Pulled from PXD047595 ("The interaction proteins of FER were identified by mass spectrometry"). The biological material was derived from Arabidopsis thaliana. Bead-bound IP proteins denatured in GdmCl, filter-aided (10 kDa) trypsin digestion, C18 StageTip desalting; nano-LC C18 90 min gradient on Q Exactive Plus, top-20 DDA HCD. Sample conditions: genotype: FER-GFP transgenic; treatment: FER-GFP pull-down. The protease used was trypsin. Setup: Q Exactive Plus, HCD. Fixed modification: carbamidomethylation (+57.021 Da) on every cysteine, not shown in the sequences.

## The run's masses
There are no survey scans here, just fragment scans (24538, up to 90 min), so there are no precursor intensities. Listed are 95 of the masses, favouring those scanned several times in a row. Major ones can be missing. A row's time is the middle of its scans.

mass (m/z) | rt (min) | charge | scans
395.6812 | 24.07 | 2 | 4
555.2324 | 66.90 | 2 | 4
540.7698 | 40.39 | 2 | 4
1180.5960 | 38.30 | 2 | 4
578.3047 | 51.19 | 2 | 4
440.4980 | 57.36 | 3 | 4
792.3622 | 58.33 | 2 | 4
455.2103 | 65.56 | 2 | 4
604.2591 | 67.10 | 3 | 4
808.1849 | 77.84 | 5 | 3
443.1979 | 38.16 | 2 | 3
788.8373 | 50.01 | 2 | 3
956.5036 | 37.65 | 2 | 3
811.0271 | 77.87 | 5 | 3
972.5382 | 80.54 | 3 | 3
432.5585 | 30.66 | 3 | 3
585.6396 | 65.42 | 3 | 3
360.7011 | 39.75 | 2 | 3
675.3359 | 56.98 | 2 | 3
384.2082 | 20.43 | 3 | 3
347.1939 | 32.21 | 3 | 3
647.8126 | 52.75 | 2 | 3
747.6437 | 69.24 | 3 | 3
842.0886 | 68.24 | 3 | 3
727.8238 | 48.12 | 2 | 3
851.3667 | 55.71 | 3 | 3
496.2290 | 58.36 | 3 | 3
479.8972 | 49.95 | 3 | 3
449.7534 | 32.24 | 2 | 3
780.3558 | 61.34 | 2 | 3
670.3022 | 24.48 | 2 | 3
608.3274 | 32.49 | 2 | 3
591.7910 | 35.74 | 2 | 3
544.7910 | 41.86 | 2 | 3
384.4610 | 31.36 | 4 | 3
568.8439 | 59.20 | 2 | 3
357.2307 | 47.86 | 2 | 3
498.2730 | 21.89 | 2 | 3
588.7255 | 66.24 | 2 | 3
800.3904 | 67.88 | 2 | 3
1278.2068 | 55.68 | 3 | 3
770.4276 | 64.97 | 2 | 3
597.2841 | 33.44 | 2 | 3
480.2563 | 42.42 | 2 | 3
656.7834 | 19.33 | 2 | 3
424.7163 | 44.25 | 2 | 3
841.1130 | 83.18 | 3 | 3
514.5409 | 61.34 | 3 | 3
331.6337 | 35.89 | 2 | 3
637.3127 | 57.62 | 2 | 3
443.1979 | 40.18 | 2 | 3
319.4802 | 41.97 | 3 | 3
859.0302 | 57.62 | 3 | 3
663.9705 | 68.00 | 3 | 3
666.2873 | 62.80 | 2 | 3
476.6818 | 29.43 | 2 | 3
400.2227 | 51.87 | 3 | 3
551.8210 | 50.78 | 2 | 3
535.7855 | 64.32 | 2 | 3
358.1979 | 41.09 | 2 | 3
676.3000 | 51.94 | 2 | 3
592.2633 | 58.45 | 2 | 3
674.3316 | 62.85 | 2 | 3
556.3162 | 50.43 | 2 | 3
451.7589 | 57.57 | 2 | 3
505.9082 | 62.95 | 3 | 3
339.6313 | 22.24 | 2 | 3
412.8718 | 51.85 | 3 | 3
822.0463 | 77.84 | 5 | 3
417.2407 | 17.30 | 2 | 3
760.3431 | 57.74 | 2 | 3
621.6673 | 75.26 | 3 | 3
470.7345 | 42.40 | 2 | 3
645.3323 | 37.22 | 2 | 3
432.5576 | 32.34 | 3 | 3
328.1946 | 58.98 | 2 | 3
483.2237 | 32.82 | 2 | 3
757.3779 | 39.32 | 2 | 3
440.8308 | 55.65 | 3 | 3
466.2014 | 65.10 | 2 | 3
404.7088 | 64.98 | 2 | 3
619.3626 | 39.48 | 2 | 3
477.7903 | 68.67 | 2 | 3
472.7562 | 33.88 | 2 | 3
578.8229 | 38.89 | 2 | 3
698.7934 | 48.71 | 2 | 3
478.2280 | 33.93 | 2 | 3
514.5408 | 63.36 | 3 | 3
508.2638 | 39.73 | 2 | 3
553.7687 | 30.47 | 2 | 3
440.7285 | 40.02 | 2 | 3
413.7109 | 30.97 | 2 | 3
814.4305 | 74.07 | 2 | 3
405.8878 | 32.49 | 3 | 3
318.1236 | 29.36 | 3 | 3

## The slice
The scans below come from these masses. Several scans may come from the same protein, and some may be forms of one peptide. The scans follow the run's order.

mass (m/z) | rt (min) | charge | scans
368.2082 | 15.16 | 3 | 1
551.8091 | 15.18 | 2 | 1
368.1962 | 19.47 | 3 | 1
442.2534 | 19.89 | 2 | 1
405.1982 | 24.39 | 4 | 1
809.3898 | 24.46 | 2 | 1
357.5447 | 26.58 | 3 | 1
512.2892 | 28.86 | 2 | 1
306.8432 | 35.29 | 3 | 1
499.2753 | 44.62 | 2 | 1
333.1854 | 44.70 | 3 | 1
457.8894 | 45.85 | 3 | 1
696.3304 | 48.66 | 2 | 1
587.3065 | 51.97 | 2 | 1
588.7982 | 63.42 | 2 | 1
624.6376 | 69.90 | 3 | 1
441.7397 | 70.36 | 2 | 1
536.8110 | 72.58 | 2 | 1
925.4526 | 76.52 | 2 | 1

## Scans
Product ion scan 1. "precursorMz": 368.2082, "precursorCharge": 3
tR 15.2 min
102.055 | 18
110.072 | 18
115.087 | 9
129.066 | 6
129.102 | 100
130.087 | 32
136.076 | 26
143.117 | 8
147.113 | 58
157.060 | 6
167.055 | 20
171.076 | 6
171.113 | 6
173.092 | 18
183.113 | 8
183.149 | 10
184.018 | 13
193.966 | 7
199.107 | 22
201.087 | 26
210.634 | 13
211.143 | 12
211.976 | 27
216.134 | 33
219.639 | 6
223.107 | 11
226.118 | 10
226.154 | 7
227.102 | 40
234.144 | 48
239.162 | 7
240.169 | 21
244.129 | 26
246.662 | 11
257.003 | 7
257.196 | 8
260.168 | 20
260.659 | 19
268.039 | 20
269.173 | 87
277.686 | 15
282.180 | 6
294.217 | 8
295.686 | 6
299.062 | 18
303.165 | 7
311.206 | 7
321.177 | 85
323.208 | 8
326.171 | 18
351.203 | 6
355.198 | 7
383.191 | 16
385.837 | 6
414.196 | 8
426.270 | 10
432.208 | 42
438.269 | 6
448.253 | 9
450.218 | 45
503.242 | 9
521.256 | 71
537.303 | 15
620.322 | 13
Peak labels:
m/z 147.113: y(1)
m/z 234.144: y(2)
m/z 321.177: y(3)
m/z 450.218: y(4)
m/z 521.256: y(5)
m/z 620.322: y(6)
m/z 257.196: b(2)
m/z 129.102: b(2) 2+
m/z 130.087: y(1)-NH3
m/z 216.134: y(2)-H2O
m/z 303.165: y(3)-H2O
m/z 432.208: y(4)-H2O
m/z 503.242: y(5)-H2O
m/z 240.169: b(2)-NH3
m/z 143.117: int VA-CO
m/z 171.113: int VA
m/z 173.092: int AE-CO
m/z 199.107: int PE-CO
m/z 201.087: int AE
m/z 226.154: int KP
m/z 227.102: int PE
m/z 326.171: int PEV
m/z 355.198: int KPE
m/z 102.055: imm(E)
Candidate: KKPEVAESSK - 0.99
From: Calnexin homolog 1 (CNX1, P29402)

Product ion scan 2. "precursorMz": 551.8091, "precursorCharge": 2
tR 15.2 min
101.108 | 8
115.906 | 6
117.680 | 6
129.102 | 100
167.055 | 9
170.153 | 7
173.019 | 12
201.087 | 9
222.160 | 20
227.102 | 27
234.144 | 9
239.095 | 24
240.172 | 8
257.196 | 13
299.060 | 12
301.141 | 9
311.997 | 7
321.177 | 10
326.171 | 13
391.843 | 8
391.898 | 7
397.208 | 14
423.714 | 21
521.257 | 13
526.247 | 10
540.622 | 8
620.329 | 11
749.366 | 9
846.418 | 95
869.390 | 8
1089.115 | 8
The same neutral mass as scan 1, in a different charge state and at about the same time. Recurring here: scan 1's b(2), y(2), y(3), y(5) and y(6).
Peak labels:
m/z 234.144: y(2)
m/z 321.177: y(3)
m/z 521.257: y(5)
m/z 620.329: y(6)
m/z 749.366: y(7)
m/z 846.418: y(8)
m/z 423.714: y(8) 2+
m/z 257.196: b(2)
m/z 129.102: y(1)-H2O
m/z 240.172: b(2)-NH3
m/z 101.108: a(1)
m/z 326.171: int PEV
m/z 397.208: int PEVA
m/z 526.247: int PEVAE
Candidate: KKPEVAESSK - 0.99
From: Calnexin homolog 1 (CNX1, P29402)

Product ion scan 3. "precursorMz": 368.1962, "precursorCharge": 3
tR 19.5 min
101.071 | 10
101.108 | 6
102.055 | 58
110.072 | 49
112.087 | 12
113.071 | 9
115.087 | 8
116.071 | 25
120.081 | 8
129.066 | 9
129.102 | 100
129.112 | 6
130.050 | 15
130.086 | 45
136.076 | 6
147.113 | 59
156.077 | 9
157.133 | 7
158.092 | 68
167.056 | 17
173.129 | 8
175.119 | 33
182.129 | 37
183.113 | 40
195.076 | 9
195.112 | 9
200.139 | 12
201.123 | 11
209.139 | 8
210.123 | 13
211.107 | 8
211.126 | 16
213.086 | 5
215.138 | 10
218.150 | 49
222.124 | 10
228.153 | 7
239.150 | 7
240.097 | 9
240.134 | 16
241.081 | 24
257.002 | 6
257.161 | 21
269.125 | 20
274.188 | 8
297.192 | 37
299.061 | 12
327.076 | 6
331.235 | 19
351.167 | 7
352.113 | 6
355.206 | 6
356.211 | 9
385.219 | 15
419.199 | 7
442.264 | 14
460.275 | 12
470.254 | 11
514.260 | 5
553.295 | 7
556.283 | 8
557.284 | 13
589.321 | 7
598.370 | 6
Peak labels:
m/z 147.113: y(1)
m/z 218.150: y(2)
m/z 331.235: y(3)
m/z 460.275: y(4)
m/z 589.321: y(5)
m/z 257.161: b(2)
m/z 385.219: b(3)
m/z 514.260: b(4)
m/z 129.102: y(1)-H2O
m/z 130.086: y(1)-NH3
m/z 200.139: y(2)-H2O
m/z 201.123: y(2)-NH3
m/z 442.264: y(4)-H2O
m/z 351.167: y(6)-NH3 2+
m/z 239.150: b(2)-H2O
m/z 240.134: b(2)-NH3
m/z 120.081: b(2)-H2O 2+
m/z 101.108: a(1)
m/z 101.071: imm(Q)
m/z 102.055: imm(E)
Candidate: KQQEEELAK - 0.99
From: 26S proteasome non-ATPase regulatory subunit 3 homolog A (RPN3A, Q9LNU4) (or a close relative)

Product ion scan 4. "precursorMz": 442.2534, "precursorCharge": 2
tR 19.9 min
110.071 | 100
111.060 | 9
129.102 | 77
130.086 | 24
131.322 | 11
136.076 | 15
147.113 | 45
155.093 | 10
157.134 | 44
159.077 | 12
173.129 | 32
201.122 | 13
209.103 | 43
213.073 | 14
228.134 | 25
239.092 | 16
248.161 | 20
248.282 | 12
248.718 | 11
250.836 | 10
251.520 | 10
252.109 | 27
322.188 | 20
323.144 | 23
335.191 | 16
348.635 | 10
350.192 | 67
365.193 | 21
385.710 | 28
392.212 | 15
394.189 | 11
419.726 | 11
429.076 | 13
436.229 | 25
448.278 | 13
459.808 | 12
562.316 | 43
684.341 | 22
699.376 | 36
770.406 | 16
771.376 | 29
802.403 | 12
Peak labels:
m/z 147.113: y(1)
m/z 248.161: y(2)
m/z 335.191: y(3)
m/z 448.278: y(4)
m/z 562.316: y(5)
m/z 699.376: y(6)
m/z 350.192: y(6) 2+
m/z 770.406: y(7)
m/z 385.710: y(7) 2+
m/z 322.188: b(3)
m/z 436.229: b(4)
m/z 129.102: y(1)-H2O
m/z 130.086: y(1)-NH3
m/z 157.134: a(2)
m/z 173.129: int IS-CO
m/z 201.122: int IS
m/z 209.103: int AH
m/z 228.134: int NI
m/z 252.109: int HN
m/z 323.144: int AHN
m/z 365.193: int HNI
m/z 110.071: imm(H)
Candidate: IAHNISTK - 0.99
From: Large ribosomal subunit protein eL32y (RPL32B, Q9FHG2)

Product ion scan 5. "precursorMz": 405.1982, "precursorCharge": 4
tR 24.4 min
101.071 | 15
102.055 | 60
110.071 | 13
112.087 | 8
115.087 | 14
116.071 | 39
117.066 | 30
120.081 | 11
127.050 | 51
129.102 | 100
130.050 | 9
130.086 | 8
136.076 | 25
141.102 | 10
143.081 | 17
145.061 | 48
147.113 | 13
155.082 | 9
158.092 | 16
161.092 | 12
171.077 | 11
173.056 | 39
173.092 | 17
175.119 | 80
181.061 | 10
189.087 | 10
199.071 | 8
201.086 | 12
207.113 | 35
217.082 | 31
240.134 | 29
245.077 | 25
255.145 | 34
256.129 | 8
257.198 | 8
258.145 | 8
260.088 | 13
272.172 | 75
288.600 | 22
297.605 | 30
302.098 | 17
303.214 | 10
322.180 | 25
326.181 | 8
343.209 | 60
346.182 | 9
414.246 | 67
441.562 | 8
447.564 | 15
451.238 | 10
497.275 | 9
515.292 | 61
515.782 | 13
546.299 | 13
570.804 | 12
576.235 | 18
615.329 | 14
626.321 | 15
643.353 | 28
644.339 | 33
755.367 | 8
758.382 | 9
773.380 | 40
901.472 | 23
Peak labels:
m/z 175.119: y(1)
m/z 272.172: y(2)
m/z 343.209: y(3)
m/z 414.246: y(4)
m/z 515.292: y(5)
m/z 644.339: y(6)
m/z 773.380: y(7)
m/z 901.472: y(8)
m/z 451.238: y(8) 2+
m/z 615.329: y(11) 2+
m/z 145.061: b(2)
m/z 260.088: b(3)
m/z 158.092: y(1)-NH3
m/z 255.145: y(2)-NH3
m/z 326.181: y(3)-NH3
m/z 626.321: y(6)-H2O
m/z 755.367: y(7)-H2O
m/z 570.804: y(10)-H2O 2+
m/z 127.050: b(2)-H2O
m/z 117.066: a(2)
m/z 115.087: int AA-CO
m/z 143.081: int AA
m/z 155.082: int TA-H2O
m/z 173.056: int GD
m/z 173.092: int TA
m/z 201.086: int EA
m/z 217.082: int DE-CO
m/z 240.134: int AAP
m/z 245.077: int DE
m/z 257.198: int KK
m/z 258.145: int EK
m/z 302.098: int GDE
m/z 102.055: imm(E)
m/z 112.087: imm(R-NH3)
Candidate: SGDEAEKKEETAAPR - 0.99
From: Calnexin homolog 1 (CNX1, P29402)

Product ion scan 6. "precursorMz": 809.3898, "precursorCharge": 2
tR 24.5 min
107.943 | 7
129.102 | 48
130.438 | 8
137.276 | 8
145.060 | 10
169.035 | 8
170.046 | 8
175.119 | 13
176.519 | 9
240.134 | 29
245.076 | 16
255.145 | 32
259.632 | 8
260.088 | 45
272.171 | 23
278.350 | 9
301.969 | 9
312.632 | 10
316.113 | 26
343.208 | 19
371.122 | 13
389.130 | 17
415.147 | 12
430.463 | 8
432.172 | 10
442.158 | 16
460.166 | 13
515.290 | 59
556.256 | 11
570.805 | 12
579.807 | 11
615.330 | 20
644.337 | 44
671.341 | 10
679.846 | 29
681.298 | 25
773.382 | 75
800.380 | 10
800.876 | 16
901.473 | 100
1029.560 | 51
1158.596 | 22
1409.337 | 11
The same neutral mass as scan 5, at another charge and at about the same time. Recurring here: that scan's y(1), y(2), y(3), y(5), y(6), y(7), y(8) and y(11) 2+.
Peak labels:
m/z 175.119: y(1)
m/z 272.171: y(2)
m/z 343.208: y(3)
m/z 515.290: y(5)
m/z 644.337: y(6)
m/z 773.382: y(7)
m/z 901.473: y(8)
m/z 1029.560: y(9)
m/z 1158.596: y(10)
m/z 579.807: y(10) 2+
m/z 615.330: y(11) 2+
m/z 679.846: y(12) 2+
m/z 145.060: b(2)
m/z 260.088: b(3)
m/z 389.130: b(4)
m/z 460.166: b(5)
m/z 255.145: y(2)-NH3
m/z 570.805: y(10)-H2O 2+
m/z 671.341: y(12)-NH3 2+
m/z 371.122: b(4)-H2O
m/z 442.158: b(5)-H2O
m/z 432.172: a(5)
m/z 800.380: prec-H2O 2+
m/z 800.876: prec-NH3 2+
m/z 240.134: int AAP
m/z 245.076: int DE
m/z 316.113: int DEA
Candidate: SGDEAEKKEETAAPR - 0.99
From: Calnexin homolog 1 (CNX1, P29402)

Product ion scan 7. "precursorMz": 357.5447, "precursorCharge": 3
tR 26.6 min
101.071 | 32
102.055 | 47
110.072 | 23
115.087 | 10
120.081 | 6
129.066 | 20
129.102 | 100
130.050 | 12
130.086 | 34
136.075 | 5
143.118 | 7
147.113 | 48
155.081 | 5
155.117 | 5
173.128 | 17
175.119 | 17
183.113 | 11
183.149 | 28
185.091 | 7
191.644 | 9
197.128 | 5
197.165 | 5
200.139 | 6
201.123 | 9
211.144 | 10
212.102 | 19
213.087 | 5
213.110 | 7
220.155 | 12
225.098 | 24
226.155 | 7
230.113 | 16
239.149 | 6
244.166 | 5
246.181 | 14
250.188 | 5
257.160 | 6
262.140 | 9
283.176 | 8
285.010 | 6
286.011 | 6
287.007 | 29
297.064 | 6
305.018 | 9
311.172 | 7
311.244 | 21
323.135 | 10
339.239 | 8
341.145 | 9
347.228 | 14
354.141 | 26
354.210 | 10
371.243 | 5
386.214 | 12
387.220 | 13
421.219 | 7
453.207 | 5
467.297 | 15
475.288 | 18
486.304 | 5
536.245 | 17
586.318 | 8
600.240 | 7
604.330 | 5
Peak labels:
m/z 147.113: y(1)
m/z 246.181: y(2)
m/z 347.228: y(3)
m/z 475.288: y(5)
m/z 604.330: y(6)
m/z 129.066: b(2)
m/z 257.160: b(3)
m/z 354.210: b(4)
m/z 467.297: b(5)
m/z 129.102: y(1)-H2O
m/z 130.086: y(1)-NH3
m/z 201.123: y(4)-NH3 2+
m/z 586.318: y(6)-H2O
m/z 239.149: b(3)-H2O
m/z 120.081: b(3)-H2O 2+
m/z 101.071: a(2)
m/z 212.102: int GAT-H2O
m/z 230.113: int GAT
m/z 339.239: int KPI
m/z 102.055: imm(E)
Candidate: GAKPIEGATVK - 0.99
From: Non-classical arabinogalactan protein 31 (AGP31, Q9FZA2)

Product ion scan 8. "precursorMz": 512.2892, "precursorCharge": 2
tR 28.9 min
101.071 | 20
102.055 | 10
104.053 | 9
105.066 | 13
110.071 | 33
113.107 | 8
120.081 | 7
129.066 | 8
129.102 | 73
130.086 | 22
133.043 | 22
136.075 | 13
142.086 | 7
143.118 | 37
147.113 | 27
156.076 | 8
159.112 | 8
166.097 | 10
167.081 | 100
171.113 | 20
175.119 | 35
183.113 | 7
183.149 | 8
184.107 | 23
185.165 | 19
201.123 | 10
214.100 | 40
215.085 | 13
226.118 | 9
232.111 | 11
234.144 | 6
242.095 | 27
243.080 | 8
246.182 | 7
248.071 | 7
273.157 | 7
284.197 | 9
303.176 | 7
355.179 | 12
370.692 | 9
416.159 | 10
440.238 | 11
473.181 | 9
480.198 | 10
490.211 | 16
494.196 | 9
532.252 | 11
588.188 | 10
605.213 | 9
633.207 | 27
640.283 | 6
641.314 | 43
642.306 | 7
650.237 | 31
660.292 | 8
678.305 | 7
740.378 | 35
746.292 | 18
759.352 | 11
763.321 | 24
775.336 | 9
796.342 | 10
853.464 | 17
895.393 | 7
Peak labels:
m/z 175.119: y(1)
m/z 303.176: y(3)
m/z 440.238: y(4)
m/z 641.314: y(6)
m/z 740.378: y(7)
m/z 370.692: y(7) 2+
m/z 853.464: y(8)
m/z 171.113: b(2)
m/z 284.197: b(3)
m/z 143.118: a(2)
m/z 110.071: imm(H)
Candidate: GIIVSNHGAR - 0.99
From: Glycolate oxidase 1 (GLO1, Q9LRR9) (or a close relative)

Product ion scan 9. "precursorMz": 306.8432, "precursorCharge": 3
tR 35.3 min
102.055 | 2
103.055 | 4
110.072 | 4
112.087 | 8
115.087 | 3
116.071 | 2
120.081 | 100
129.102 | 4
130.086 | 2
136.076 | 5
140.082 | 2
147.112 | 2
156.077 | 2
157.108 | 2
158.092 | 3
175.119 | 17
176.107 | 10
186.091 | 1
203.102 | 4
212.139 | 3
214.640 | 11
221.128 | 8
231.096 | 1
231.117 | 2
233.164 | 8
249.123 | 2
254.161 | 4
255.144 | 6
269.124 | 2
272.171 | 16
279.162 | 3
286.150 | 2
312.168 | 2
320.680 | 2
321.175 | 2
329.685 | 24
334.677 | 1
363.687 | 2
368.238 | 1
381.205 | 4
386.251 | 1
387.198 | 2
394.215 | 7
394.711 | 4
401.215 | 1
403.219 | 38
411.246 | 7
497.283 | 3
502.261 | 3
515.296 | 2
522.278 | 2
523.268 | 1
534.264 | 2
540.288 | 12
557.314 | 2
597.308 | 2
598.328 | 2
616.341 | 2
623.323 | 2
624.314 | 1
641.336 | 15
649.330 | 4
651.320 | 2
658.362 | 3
Peak labels:
m/z 175.119: y(1)
m/z 272.171: y(2)
m/z 214.640: y(3) 2+
m/z 557.314: y(4)
m/z 279.162: y(4) 2+
m/z 658.362: y(5)
m/z 329.685: y(5) 2+
m/z 403.219: y(6) 2+
m/z 157.108: y(1)-H2O
m/z 158.092: y(1)-NH3
m/z 254.161: y(2)-H2O
m/z 255.144: y(2)-NH3
m/z 411.246: y(3)-NH3
m/z 540.288: y(4)-NH3
m/z 641.336: y(5)-NH3
m/z 320.680: y(5)-H2O 2+
m/z 321.175: y(5)-NH3 2+
m/z 394.215: y(6)-H2O 2+
m/z 233.164: a(2)
m/z 203.102: int TE-CO
m/z 221.128: int FT-CO
m/z 231.096: int TE
m/z 249.123: int FT
m/z 286.150: int ER
m/z 387.198: int TER
m/z 534.264: int FTER
m/z 102.055: imm(E)
m/z 112.087: imm(R-NH3)
m/z 120.081: imm(F)
Candidate: LFTERPR - 0.99
From: Glutathione S-transferase F2 (GSTF2, P46422) (or a close relative)

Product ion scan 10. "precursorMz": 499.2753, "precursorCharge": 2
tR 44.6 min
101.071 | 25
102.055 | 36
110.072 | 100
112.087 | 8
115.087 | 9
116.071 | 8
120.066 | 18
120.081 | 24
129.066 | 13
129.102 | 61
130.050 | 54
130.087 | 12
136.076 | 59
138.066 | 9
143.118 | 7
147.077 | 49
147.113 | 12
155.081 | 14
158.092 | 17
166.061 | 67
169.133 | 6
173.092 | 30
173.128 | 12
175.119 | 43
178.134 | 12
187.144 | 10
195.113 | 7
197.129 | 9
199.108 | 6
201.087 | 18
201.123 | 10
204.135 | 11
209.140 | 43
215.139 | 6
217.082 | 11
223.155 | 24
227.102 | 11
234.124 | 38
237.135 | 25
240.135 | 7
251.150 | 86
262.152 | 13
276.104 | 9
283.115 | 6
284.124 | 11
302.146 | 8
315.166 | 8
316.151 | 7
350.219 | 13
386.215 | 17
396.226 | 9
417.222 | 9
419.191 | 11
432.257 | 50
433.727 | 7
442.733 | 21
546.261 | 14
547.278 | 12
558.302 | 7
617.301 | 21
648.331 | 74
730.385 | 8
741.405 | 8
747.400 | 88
Peak labels:
m/z 175.119: y(1)
m/z 432.257: y(4)
m/z 648.331: y(6)
m/z 747.400: y(7)
m/z 442.733: y(8) 2+
m/z 251.150: b(2)
m/z 350.219: b(3)
m/z 158.092: y(1)-NH3
m/z 302.146: y(3)-NH3
m/z 433.727: y(8)-H2O 2+
m/z 223.155: a(2)
m/z 316.151: int VTD
m/z 110.072: imm(H)
m/z 112.087: imm(R-NH3)
Candidate: IHVTDLSGR - 0.99
From: Small ribosomal subunit protein uS11z (RPS14A, Q9SIH0) (or a close relative)

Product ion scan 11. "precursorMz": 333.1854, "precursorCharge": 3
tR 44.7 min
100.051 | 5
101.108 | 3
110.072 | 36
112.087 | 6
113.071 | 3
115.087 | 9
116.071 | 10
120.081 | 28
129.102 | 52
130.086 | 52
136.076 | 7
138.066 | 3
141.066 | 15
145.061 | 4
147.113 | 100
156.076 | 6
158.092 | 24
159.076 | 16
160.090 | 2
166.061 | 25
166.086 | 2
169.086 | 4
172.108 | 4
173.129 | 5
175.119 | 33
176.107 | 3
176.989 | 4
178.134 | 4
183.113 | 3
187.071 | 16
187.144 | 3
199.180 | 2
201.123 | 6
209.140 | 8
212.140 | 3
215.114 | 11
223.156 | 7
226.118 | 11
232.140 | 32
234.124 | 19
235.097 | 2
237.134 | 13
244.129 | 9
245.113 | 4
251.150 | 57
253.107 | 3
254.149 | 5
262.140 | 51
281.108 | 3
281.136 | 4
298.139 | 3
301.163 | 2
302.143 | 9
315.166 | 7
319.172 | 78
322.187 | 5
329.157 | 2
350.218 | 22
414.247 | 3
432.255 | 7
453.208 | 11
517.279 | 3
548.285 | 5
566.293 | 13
The same neutral mass as scan 10, at another charge and at about the same time. Shared peaks include scan 10's b(2), b(3), y(1) and y(4).
Peak labels:
m/z 175.119: y(1)
m/z 232.140: y(2)
m/z 319.172: y(3)
m/z 160.090: y(3) 2+
m/z 432.255: y(4)
m/z 251.150: b(2)
m/z 350.218: b(3)
m/z 566.293: b(5)
m/z 158.092: y(1)-NH3
m/z 215.114: y(2)-NH3
m/z 301.163: y(3)-H2O
m/z 302.143: y(3)-NH3
m/z 414.247: y(4)-H2O
m/z 548.285: b(5)-H2O
m/z 223.156: a(2)
m/z 453.208: int HVTD
m/z 110.072: imm(H)
m/z 112.087: imm(R-NH3)
Candidate: IHVTDLSGR - 0.99
From: Small ribosomal subunit protein uS11z (RPS14A, Q9SIH0) (or a close relative)

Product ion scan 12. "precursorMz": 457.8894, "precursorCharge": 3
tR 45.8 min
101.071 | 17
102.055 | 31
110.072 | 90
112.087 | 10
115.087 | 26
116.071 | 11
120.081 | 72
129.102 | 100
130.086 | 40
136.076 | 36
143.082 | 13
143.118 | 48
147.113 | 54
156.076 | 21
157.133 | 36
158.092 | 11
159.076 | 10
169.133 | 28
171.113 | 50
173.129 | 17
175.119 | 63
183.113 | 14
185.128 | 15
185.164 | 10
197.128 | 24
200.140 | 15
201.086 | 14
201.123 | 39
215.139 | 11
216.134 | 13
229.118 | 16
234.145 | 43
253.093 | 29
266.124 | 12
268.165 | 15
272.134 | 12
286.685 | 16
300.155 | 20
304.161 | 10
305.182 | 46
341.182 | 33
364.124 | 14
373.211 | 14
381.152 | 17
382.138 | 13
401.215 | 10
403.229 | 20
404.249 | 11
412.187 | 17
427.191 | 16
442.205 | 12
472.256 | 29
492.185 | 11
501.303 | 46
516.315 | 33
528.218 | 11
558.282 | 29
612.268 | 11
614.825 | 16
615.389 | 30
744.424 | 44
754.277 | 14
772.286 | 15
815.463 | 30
Peak labels:
m/z 147.113: y(1)
m/z 234.145: y(2)
m/z 305.182: y(3)
m/z 404.249: y(4)
m/z 501.303: y(5)
m/z 229.118: b(2)
m/z 129.102: y(1)-H2O
m/z 130.086: y(1)-NH3
m/z 216.134: y(2)-H2O
m/z 300.155: y(6)-NH3 2+
m/z 201.123: a(2)
m/z 268.165: int PVA
m/z 364.124: int EDH-H2O
m/z 381.152: int DHQ
m/z 382.138: int EDH
m/z 528.218: int DHQF
m/z 101.071: imm(Q)
m/z 102.055: imm(E)
m/z 110.072: imm(H)
m/z 120.081: imm(F)
Candidate: VEDHQFDPVASK - 0.99
From: Glutathione S-transferase F2 (GSTF2, P46422)

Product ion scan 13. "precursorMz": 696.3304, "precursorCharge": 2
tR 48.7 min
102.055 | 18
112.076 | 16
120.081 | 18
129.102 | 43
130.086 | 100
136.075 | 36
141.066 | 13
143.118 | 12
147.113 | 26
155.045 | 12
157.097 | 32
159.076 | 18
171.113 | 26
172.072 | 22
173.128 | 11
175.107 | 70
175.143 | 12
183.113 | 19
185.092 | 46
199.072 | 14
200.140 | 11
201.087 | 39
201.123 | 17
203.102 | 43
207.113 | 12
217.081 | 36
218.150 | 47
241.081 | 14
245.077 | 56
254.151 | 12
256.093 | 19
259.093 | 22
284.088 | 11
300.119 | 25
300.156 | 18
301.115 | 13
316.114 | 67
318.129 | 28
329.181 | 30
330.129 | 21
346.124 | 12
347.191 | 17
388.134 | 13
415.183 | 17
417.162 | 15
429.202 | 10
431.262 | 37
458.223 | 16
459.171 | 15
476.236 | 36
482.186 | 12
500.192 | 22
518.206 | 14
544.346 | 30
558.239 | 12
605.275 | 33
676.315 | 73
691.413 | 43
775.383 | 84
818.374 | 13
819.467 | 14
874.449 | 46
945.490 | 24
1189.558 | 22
Peak labels:
m/z 147.113: y(1)
m/z 218.150: y(2)
m/z 347.191: y(3)
m/z 476.236: y(4)
m/z 605.275: y(5)
m/z 676.315: y(6)
m/z 775.383: y(7)
m/z 874.449: y(8)
m/z 945.490: y(9)
m/z 1189.558: y(11)
m/z 203.102: b(2)
m/z 318.129: b(3)
m/z 518.206: b(5)
m/z 129.102: y(1)-H2O
m/z 130.086: y(1)-NH3
m/z 200.140: y(2)-H2O
m/z 201.123: y(2)-NH3
m/z 329.181: y(3)-H2O
m/z 458.223: y(4)-H2O
m/z 185.092: b(2)-H2O
m/z 300.119: b(3)-H2O
m/z 500.192: b(5)-H2O
m/z 175.107: a(2)
m/z 143.118: int AV-CO
m/z 171.113: int AV
m/z 199.072: int TD-H2O
m/z 201.087: int EA
m/z 217.081: int TD
m/z 241.081: int EE-H2O
m/z 245.077: int DE
m/z 259.093: int EE
m/z 300.156: int EAV
m/z 316.114: int DEA
m/z 330.129: int AEE
m/z 346.124: int TDE
m/z 388.134: int EEE
m/z 415.183: int DEAV
m/z 417.162: int TDEA
m/z 459.171: int AEEE
m/z 102.055: imm(E)
Candidate: TTDEAVVAEEEAK - 0.99
From: Glutathione S-transferase F2 (GSTF2, P46422)

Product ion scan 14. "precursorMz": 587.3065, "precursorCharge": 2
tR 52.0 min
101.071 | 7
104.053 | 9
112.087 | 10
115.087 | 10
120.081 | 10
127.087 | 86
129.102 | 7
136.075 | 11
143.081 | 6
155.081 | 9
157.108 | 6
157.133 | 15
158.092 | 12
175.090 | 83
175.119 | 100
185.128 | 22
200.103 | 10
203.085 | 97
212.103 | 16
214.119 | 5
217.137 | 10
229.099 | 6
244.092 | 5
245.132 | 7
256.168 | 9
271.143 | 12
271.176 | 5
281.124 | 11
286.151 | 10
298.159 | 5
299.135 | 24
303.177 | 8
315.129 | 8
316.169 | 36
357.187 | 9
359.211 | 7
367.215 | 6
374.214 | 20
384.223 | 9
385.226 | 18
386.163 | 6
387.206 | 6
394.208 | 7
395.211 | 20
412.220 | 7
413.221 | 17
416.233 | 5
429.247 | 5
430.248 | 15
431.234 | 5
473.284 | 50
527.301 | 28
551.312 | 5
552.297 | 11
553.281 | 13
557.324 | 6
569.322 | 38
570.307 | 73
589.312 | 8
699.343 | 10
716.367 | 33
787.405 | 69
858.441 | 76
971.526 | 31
Peak labels:
m/z 175.119: y(1)
m/z 303.177: y(2)
m/z 374.214: y(3)
m/z 473.284: y(4)
m/z 716.367: y(6)
m/z 787.405: y(7)
m/z 394.208: y(7) 2+
m/z 858.441: y(8)
m/z 971.526: y(9)
m/z 203.085: b(2)
m/z 316.169: b(3)
m/z 387.206: b(4)
m/z 157.108: y(1)-H2O
m/z 158.092: y(1)-NH3
m/z 286.151: y(2)-NH3
m/z 357.187: y(3)-NH3
m/z 699.343: y(6)-NH3
m/z 298.159: b(3)-H2O
m/z 175.090: a(2)
m/z 359.211: a(4)
m/z 115.087: int AA-CO
m/z 143.081: int AA
m/z 157.133: int LA-CO
m/z 185.128: int LA
m/z 200.103: int AQ
m/z 217.137: int ML-CO
m/z 244.092: int QD
m/z 245.132: int ML
m/z 315.129: int AQD
m/z 384.223: int LAAQ
m/z 101.071: imm(Q)
m/z 104.053: imm(M)
m/z 112.087: imm(R-NH3)
Candidate: AMLAAQDVAQR - 0.99
From: Small ribosomal subunit protein uS11z (RPS14A, Q9SIH0) (or a close relative)

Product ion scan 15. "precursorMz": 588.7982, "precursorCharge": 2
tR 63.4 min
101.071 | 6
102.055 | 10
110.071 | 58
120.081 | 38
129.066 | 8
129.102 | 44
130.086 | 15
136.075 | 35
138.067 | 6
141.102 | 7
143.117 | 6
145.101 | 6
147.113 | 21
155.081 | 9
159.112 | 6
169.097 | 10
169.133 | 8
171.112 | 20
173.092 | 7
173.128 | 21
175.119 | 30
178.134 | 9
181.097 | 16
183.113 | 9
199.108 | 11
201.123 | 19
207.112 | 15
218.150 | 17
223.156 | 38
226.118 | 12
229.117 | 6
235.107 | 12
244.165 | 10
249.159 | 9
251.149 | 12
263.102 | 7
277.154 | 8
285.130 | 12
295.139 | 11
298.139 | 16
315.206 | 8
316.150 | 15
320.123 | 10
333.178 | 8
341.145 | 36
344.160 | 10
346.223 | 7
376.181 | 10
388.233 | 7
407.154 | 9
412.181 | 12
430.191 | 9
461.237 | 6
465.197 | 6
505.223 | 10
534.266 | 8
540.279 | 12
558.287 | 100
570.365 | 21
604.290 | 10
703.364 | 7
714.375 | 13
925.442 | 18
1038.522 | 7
Peak labels:
m/z 147.113: y(1)
m/z 218.150: y(2)
m/z 333.178: y(3)
m/z 461.237: y(5)
m/z 558.287: y(6)
m/z 714.375: y(8)
m/z 201.123: b(2)
m/z 316.150: b(3)
m/z 129.102: y(1)-H2O
m/z 130.086: y(1)-NH3
m/z 540.279: y(6)-H2O
m/z 183.113: b(2)-H2O
m/z 298.139: b(3)-H2O
m/z 173.128: a(2)
m/z 226.118: int PGA
m/z 320.123: int DFG
m/z 341.145: int PGAD
m/z 407.154: int SDFG
m/z 412.181: int PGADA
m/z 120.081: imm(F)
Candidate: LSDFGVPGADAK - 0.99
From: Monodehydroascorbate reductase 2 (MDAR2, Q93WJ8)

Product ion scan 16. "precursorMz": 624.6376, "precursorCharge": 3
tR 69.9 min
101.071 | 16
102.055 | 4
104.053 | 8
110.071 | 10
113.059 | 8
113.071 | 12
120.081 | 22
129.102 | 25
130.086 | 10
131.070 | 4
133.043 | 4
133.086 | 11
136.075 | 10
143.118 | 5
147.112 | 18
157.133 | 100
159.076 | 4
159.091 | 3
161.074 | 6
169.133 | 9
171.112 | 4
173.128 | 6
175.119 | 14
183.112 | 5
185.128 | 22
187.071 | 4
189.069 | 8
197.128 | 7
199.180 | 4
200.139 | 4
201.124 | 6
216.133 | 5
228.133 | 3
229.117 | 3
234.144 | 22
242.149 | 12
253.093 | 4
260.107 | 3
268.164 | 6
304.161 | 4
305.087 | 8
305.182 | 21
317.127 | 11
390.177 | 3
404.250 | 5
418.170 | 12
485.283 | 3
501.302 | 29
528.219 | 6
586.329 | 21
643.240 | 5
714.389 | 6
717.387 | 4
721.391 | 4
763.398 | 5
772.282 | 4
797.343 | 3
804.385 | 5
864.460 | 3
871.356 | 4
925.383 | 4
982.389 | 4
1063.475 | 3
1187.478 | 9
Compared with scan 12, the neutral mass is about 500.24 Da heavier. Shared peaks include scan 12's y(1), y(2), y(3), y(4) and y(5).
Peak labels:
m/z 147.112: y(1)
m/z 234.144: y(2)
m/z 305.182: y(3)
m/z 404.250: y(4)
m/z 501.302: y(5)
m/z 763.398: y(7)
m/z 185.128: b(2)
m/z 242.149: b(3)
m/z 129.102: y(1)-H2O
m/z 130.086: y(1)-NH3
m/z 216.133: y(2)-H2O
m/z 157.133: a(2)
m/z 143.118: int IG-CO
m/z 159.076: int AS
m/z 161.074: int GM-CO
m/z 169.133: int PV-CO
m/z 171.112: int IG
m/z 189.069: int GM
m/z 197.128: int PV
m/z 200.139: int QV-CO
m/z 201.124: int VE-CO
m/z 228.133: int QV
m/z 229.117: int VE
m/z 253.093: int DH
m/z 260.107: int MQ
m/z 268.164: int PVA
m/z 317.127: int GMQ
m/z 528.219: int DHQF
m/z 101.071: imm(Q)
m/z 102.055: imm(E)
m/z 104.053: imm(M)
m/z 110.071: imm(H)
m/z 120.081: imm(F)
Candidate: AIGMQVEDHQFDPVASK - 0.99
From: Glutathione S-transferase F2 (GSTF2, P46422)

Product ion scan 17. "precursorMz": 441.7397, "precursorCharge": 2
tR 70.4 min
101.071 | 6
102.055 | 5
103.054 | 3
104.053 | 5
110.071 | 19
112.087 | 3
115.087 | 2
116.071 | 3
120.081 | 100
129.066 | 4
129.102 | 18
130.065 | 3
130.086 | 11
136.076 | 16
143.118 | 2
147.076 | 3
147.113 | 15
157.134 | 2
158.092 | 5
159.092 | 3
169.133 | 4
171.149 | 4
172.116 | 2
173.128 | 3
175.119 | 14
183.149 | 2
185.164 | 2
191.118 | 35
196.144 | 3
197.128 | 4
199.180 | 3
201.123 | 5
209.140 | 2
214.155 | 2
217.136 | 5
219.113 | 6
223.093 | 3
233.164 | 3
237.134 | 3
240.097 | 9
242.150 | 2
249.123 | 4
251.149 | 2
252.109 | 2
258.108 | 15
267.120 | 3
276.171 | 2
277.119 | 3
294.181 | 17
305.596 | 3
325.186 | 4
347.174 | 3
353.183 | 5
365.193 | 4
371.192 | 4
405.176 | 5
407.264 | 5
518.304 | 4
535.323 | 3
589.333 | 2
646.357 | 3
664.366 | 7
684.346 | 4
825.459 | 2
Peak labels:
m/z 147.113: y(1)
m/z 294.181: y(2)
m/z 407.264: y(3)
m/z 535.323: y(4)
m/z 664.366: y(5)
m/z 219.113: b(2)
m/z 129.102: y(1)-H2O
m/z 130.086: y(1)-NH3
m/z 276.171: y(2)-H2O
m/z 646.357: y(5)-H2O
m/z 191.118: a(2)
m/z 214.155: int QI-CO
m/z 240.097: int EQ-H2O
m/z 242.150: int QI
m/z 249.123: int FE-CO
m/z 258.108: int EQ
m/z 277.119: int FE
m/z 353.183: int EQI-H2O
m/z 371.192: int EQI
m/z 405.176: int FEQ
m/z 101.071: imm(Q)
m/z 102.055: imm(E)
m/z 120.081: imm(F)
Candidate: AFEQIFK - 0.99
From: Glutathione S-transferase F2 (GSTF2, P46422)

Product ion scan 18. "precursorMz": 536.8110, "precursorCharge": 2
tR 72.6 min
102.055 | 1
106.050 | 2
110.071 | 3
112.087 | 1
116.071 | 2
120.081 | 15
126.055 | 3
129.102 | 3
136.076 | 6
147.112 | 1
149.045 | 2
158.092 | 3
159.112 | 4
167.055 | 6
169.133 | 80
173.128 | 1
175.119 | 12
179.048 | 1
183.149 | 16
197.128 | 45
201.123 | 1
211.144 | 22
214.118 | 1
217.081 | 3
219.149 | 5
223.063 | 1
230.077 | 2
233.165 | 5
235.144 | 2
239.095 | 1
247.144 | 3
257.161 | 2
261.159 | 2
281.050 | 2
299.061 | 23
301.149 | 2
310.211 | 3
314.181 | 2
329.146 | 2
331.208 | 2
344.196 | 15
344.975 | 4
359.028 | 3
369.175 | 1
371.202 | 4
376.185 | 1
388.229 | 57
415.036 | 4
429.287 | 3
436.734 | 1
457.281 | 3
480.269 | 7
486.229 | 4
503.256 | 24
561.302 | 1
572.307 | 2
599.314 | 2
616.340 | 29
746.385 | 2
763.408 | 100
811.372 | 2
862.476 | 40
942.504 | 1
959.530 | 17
Peak labels:
m/z 175.119: y(1)
m/z 331.208: y(3)
m/z 388.229: y(4)
m/z 503.256: y(5)
m/z 616.340: y(6)
m/z 763.408: y(7)
m/z 862.476: y(8)
m/z 959.530: y(9)
m/z 480.269: y(9) 2+
m/z 211.144: b(2)
m/z 310.211: b(3)
m/z 457.281: b(4)
m/z 158.092: y(1)-NH3
m/z 257.161: y(2)-NH3
m/z 314.181: y(3)-NH3
m/z 371.202: y(4)-NH3
m/z 486.229: y(5)-NH3
m/z 599.314: y(6)-NH3
m/z 746.385: y(7)-NH3
m/z 942.504: y(9)-NH3
m/z 183.149: a(2)
m/z 429.287: a(4)
m/z 169.133: int PV-CO
m/z 197.128: int PV
m/z 214.118: int GGV
m/z 219.149: int VF-CO
m/z 230.077: int DGG
m/z 233.165: int FL-CO
m/z 247.144: int VF
m/z 261.159: int FL
m/z 329.146: int DGGV
m/z 344.196: int PVF
m/z 376.185: int FLD
m/z 572.307: int PVFLD
m/z 112.087: imm(R-NH3)
m/z 120.081: imm(F)
Candidate: IPVFLDGGVR - 0.99
From: Glycolate oxidase 1 (GLO1, Q9LRR9) (or a close relative)

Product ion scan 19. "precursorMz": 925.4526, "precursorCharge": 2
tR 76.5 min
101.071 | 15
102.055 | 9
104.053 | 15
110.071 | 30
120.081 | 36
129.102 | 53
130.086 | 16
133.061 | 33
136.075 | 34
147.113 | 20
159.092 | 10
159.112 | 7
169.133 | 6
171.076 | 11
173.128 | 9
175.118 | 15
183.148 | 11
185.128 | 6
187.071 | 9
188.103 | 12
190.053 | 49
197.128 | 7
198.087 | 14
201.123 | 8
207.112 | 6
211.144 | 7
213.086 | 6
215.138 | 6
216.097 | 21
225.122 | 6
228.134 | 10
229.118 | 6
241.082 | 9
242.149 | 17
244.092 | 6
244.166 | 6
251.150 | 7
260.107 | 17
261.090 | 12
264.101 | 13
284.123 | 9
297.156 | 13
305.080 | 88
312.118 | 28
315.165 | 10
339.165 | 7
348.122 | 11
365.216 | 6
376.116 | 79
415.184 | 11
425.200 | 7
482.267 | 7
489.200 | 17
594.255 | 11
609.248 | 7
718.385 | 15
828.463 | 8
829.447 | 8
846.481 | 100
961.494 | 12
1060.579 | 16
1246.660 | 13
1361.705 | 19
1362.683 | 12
Peak labels:
m/z 147.113: y(1)
m/z 365.216: y(3)
m/z 846.481: y(7)
m/z 1060.579: y(9)
m/z 1361.705: y(12)
m/z 190.053: b(1)
m/z 305.080: b(2)
m/z 376.116: b(3)
m/z 489.200: b(4)
m/z 129.102: y(1)-H2O
m/z 130.086: y(1)-NH3
m/z 201.123: y(2)-NH3
m/z 828.463: y(7)-H2O
m/z 829.447: y(7)-NH3
m/z 241.082: b(2)-CH4SO
m/z 312.118: b(3)-CH4SO
m/z 425.200: b(4)-CH4SO
m/z 348.122: a(3)
m/z 183.148: int PL-CO
m/z 185.128: int AI
m/z 187.071: int DA
m/z 211.144: int PL
m/z 213.086: int DP
m/z 229.118: int ID
m/z 415.184: int DAID
m/z 104.053: imm(M)
m/z 120.081: imm(F)
Candidate: [Acetyl]-M[Oxidation]DAIDSVVDPLRDFAK - 0.99
From: Protein transport protein Sec61 subunit gamma-1 (SEC61G1, P0DI74)

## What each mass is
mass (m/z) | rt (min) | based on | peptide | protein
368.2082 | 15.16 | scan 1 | KKPEVAESSK | CNX1
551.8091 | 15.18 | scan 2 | KKPEVAESSK | CNX1
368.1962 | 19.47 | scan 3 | KQQEEELAK | RPN3A (or a close relative)
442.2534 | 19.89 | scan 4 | IAHNISTK | RPL32B
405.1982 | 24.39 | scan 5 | SGDEAEKKEETAAPR | CNX1
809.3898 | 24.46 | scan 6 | SGDEAEKKEETAAPR | CNX1
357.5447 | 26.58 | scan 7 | GAKPIEGATVK | AGP31
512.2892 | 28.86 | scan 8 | GIIVSNHGAR | GLO1 (or a close relative)
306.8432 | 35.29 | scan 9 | LFTERPR | GSTF2 (or a close relative)
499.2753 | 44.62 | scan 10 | IHVTDLSGR | RPS14A (or a close relative)
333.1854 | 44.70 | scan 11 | IHVTDLSGR | RPS14A (or a close relative)
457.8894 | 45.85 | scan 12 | VEDHQFDPVASK | GSTF2
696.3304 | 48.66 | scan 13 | TTDEAVVAEEEAK | GSTF2
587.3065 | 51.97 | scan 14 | AMLAAQDVAQR | RPS14A (or a close relative)
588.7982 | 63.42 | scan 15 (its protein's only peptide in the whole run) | LSDFGVPGADAK | MDAR2 (rests on one peptide)
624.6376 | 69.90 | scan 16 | AIGMQVEDHQFDPVASK | GSTF2
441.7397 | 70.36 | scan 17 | AFEQIFK | GSTF2
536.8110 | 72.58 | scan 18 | IPVFLDGGVR | GLO1 (or a close relative)
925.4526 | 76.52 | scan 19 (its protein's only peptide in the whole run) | [Acetyl]-M[Oxidation]DAIDSVVDPLRDFAK | SEC61G1 (rests on one peptide)

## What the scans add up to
- Scans 1, 2, 5 and 6: 2 peptides of Calnexin homolog 1 (CNX1, P29402). These scans cover residues 498-522 of its 530 residues.
- Scans 8 and 18: 2 peptides of Glycolate oxidase 1 (GLO1, Q9LRR9). These scans cover residues 248-257 and 280-289 of its 367 residues. Each could also come from a close relative.
- Scans 9, 12, 13, 16 and 17: 5 peptides of Glutathione S-transferase F2 (GSTF2, P46422). These scans cover residues 101-117, 119-125, 131-143 and 188-194 of its 212 residues. 1 of the peptides could also come from a close relative.
- Scans 10, 11 and 14: 2 peptides of Small ribosomal subunit protein uS11z (RPS14A, Q9SIH0). These scans cover residues 41-49 and 73-83 of its 150 residues. Each could also come from a close relative.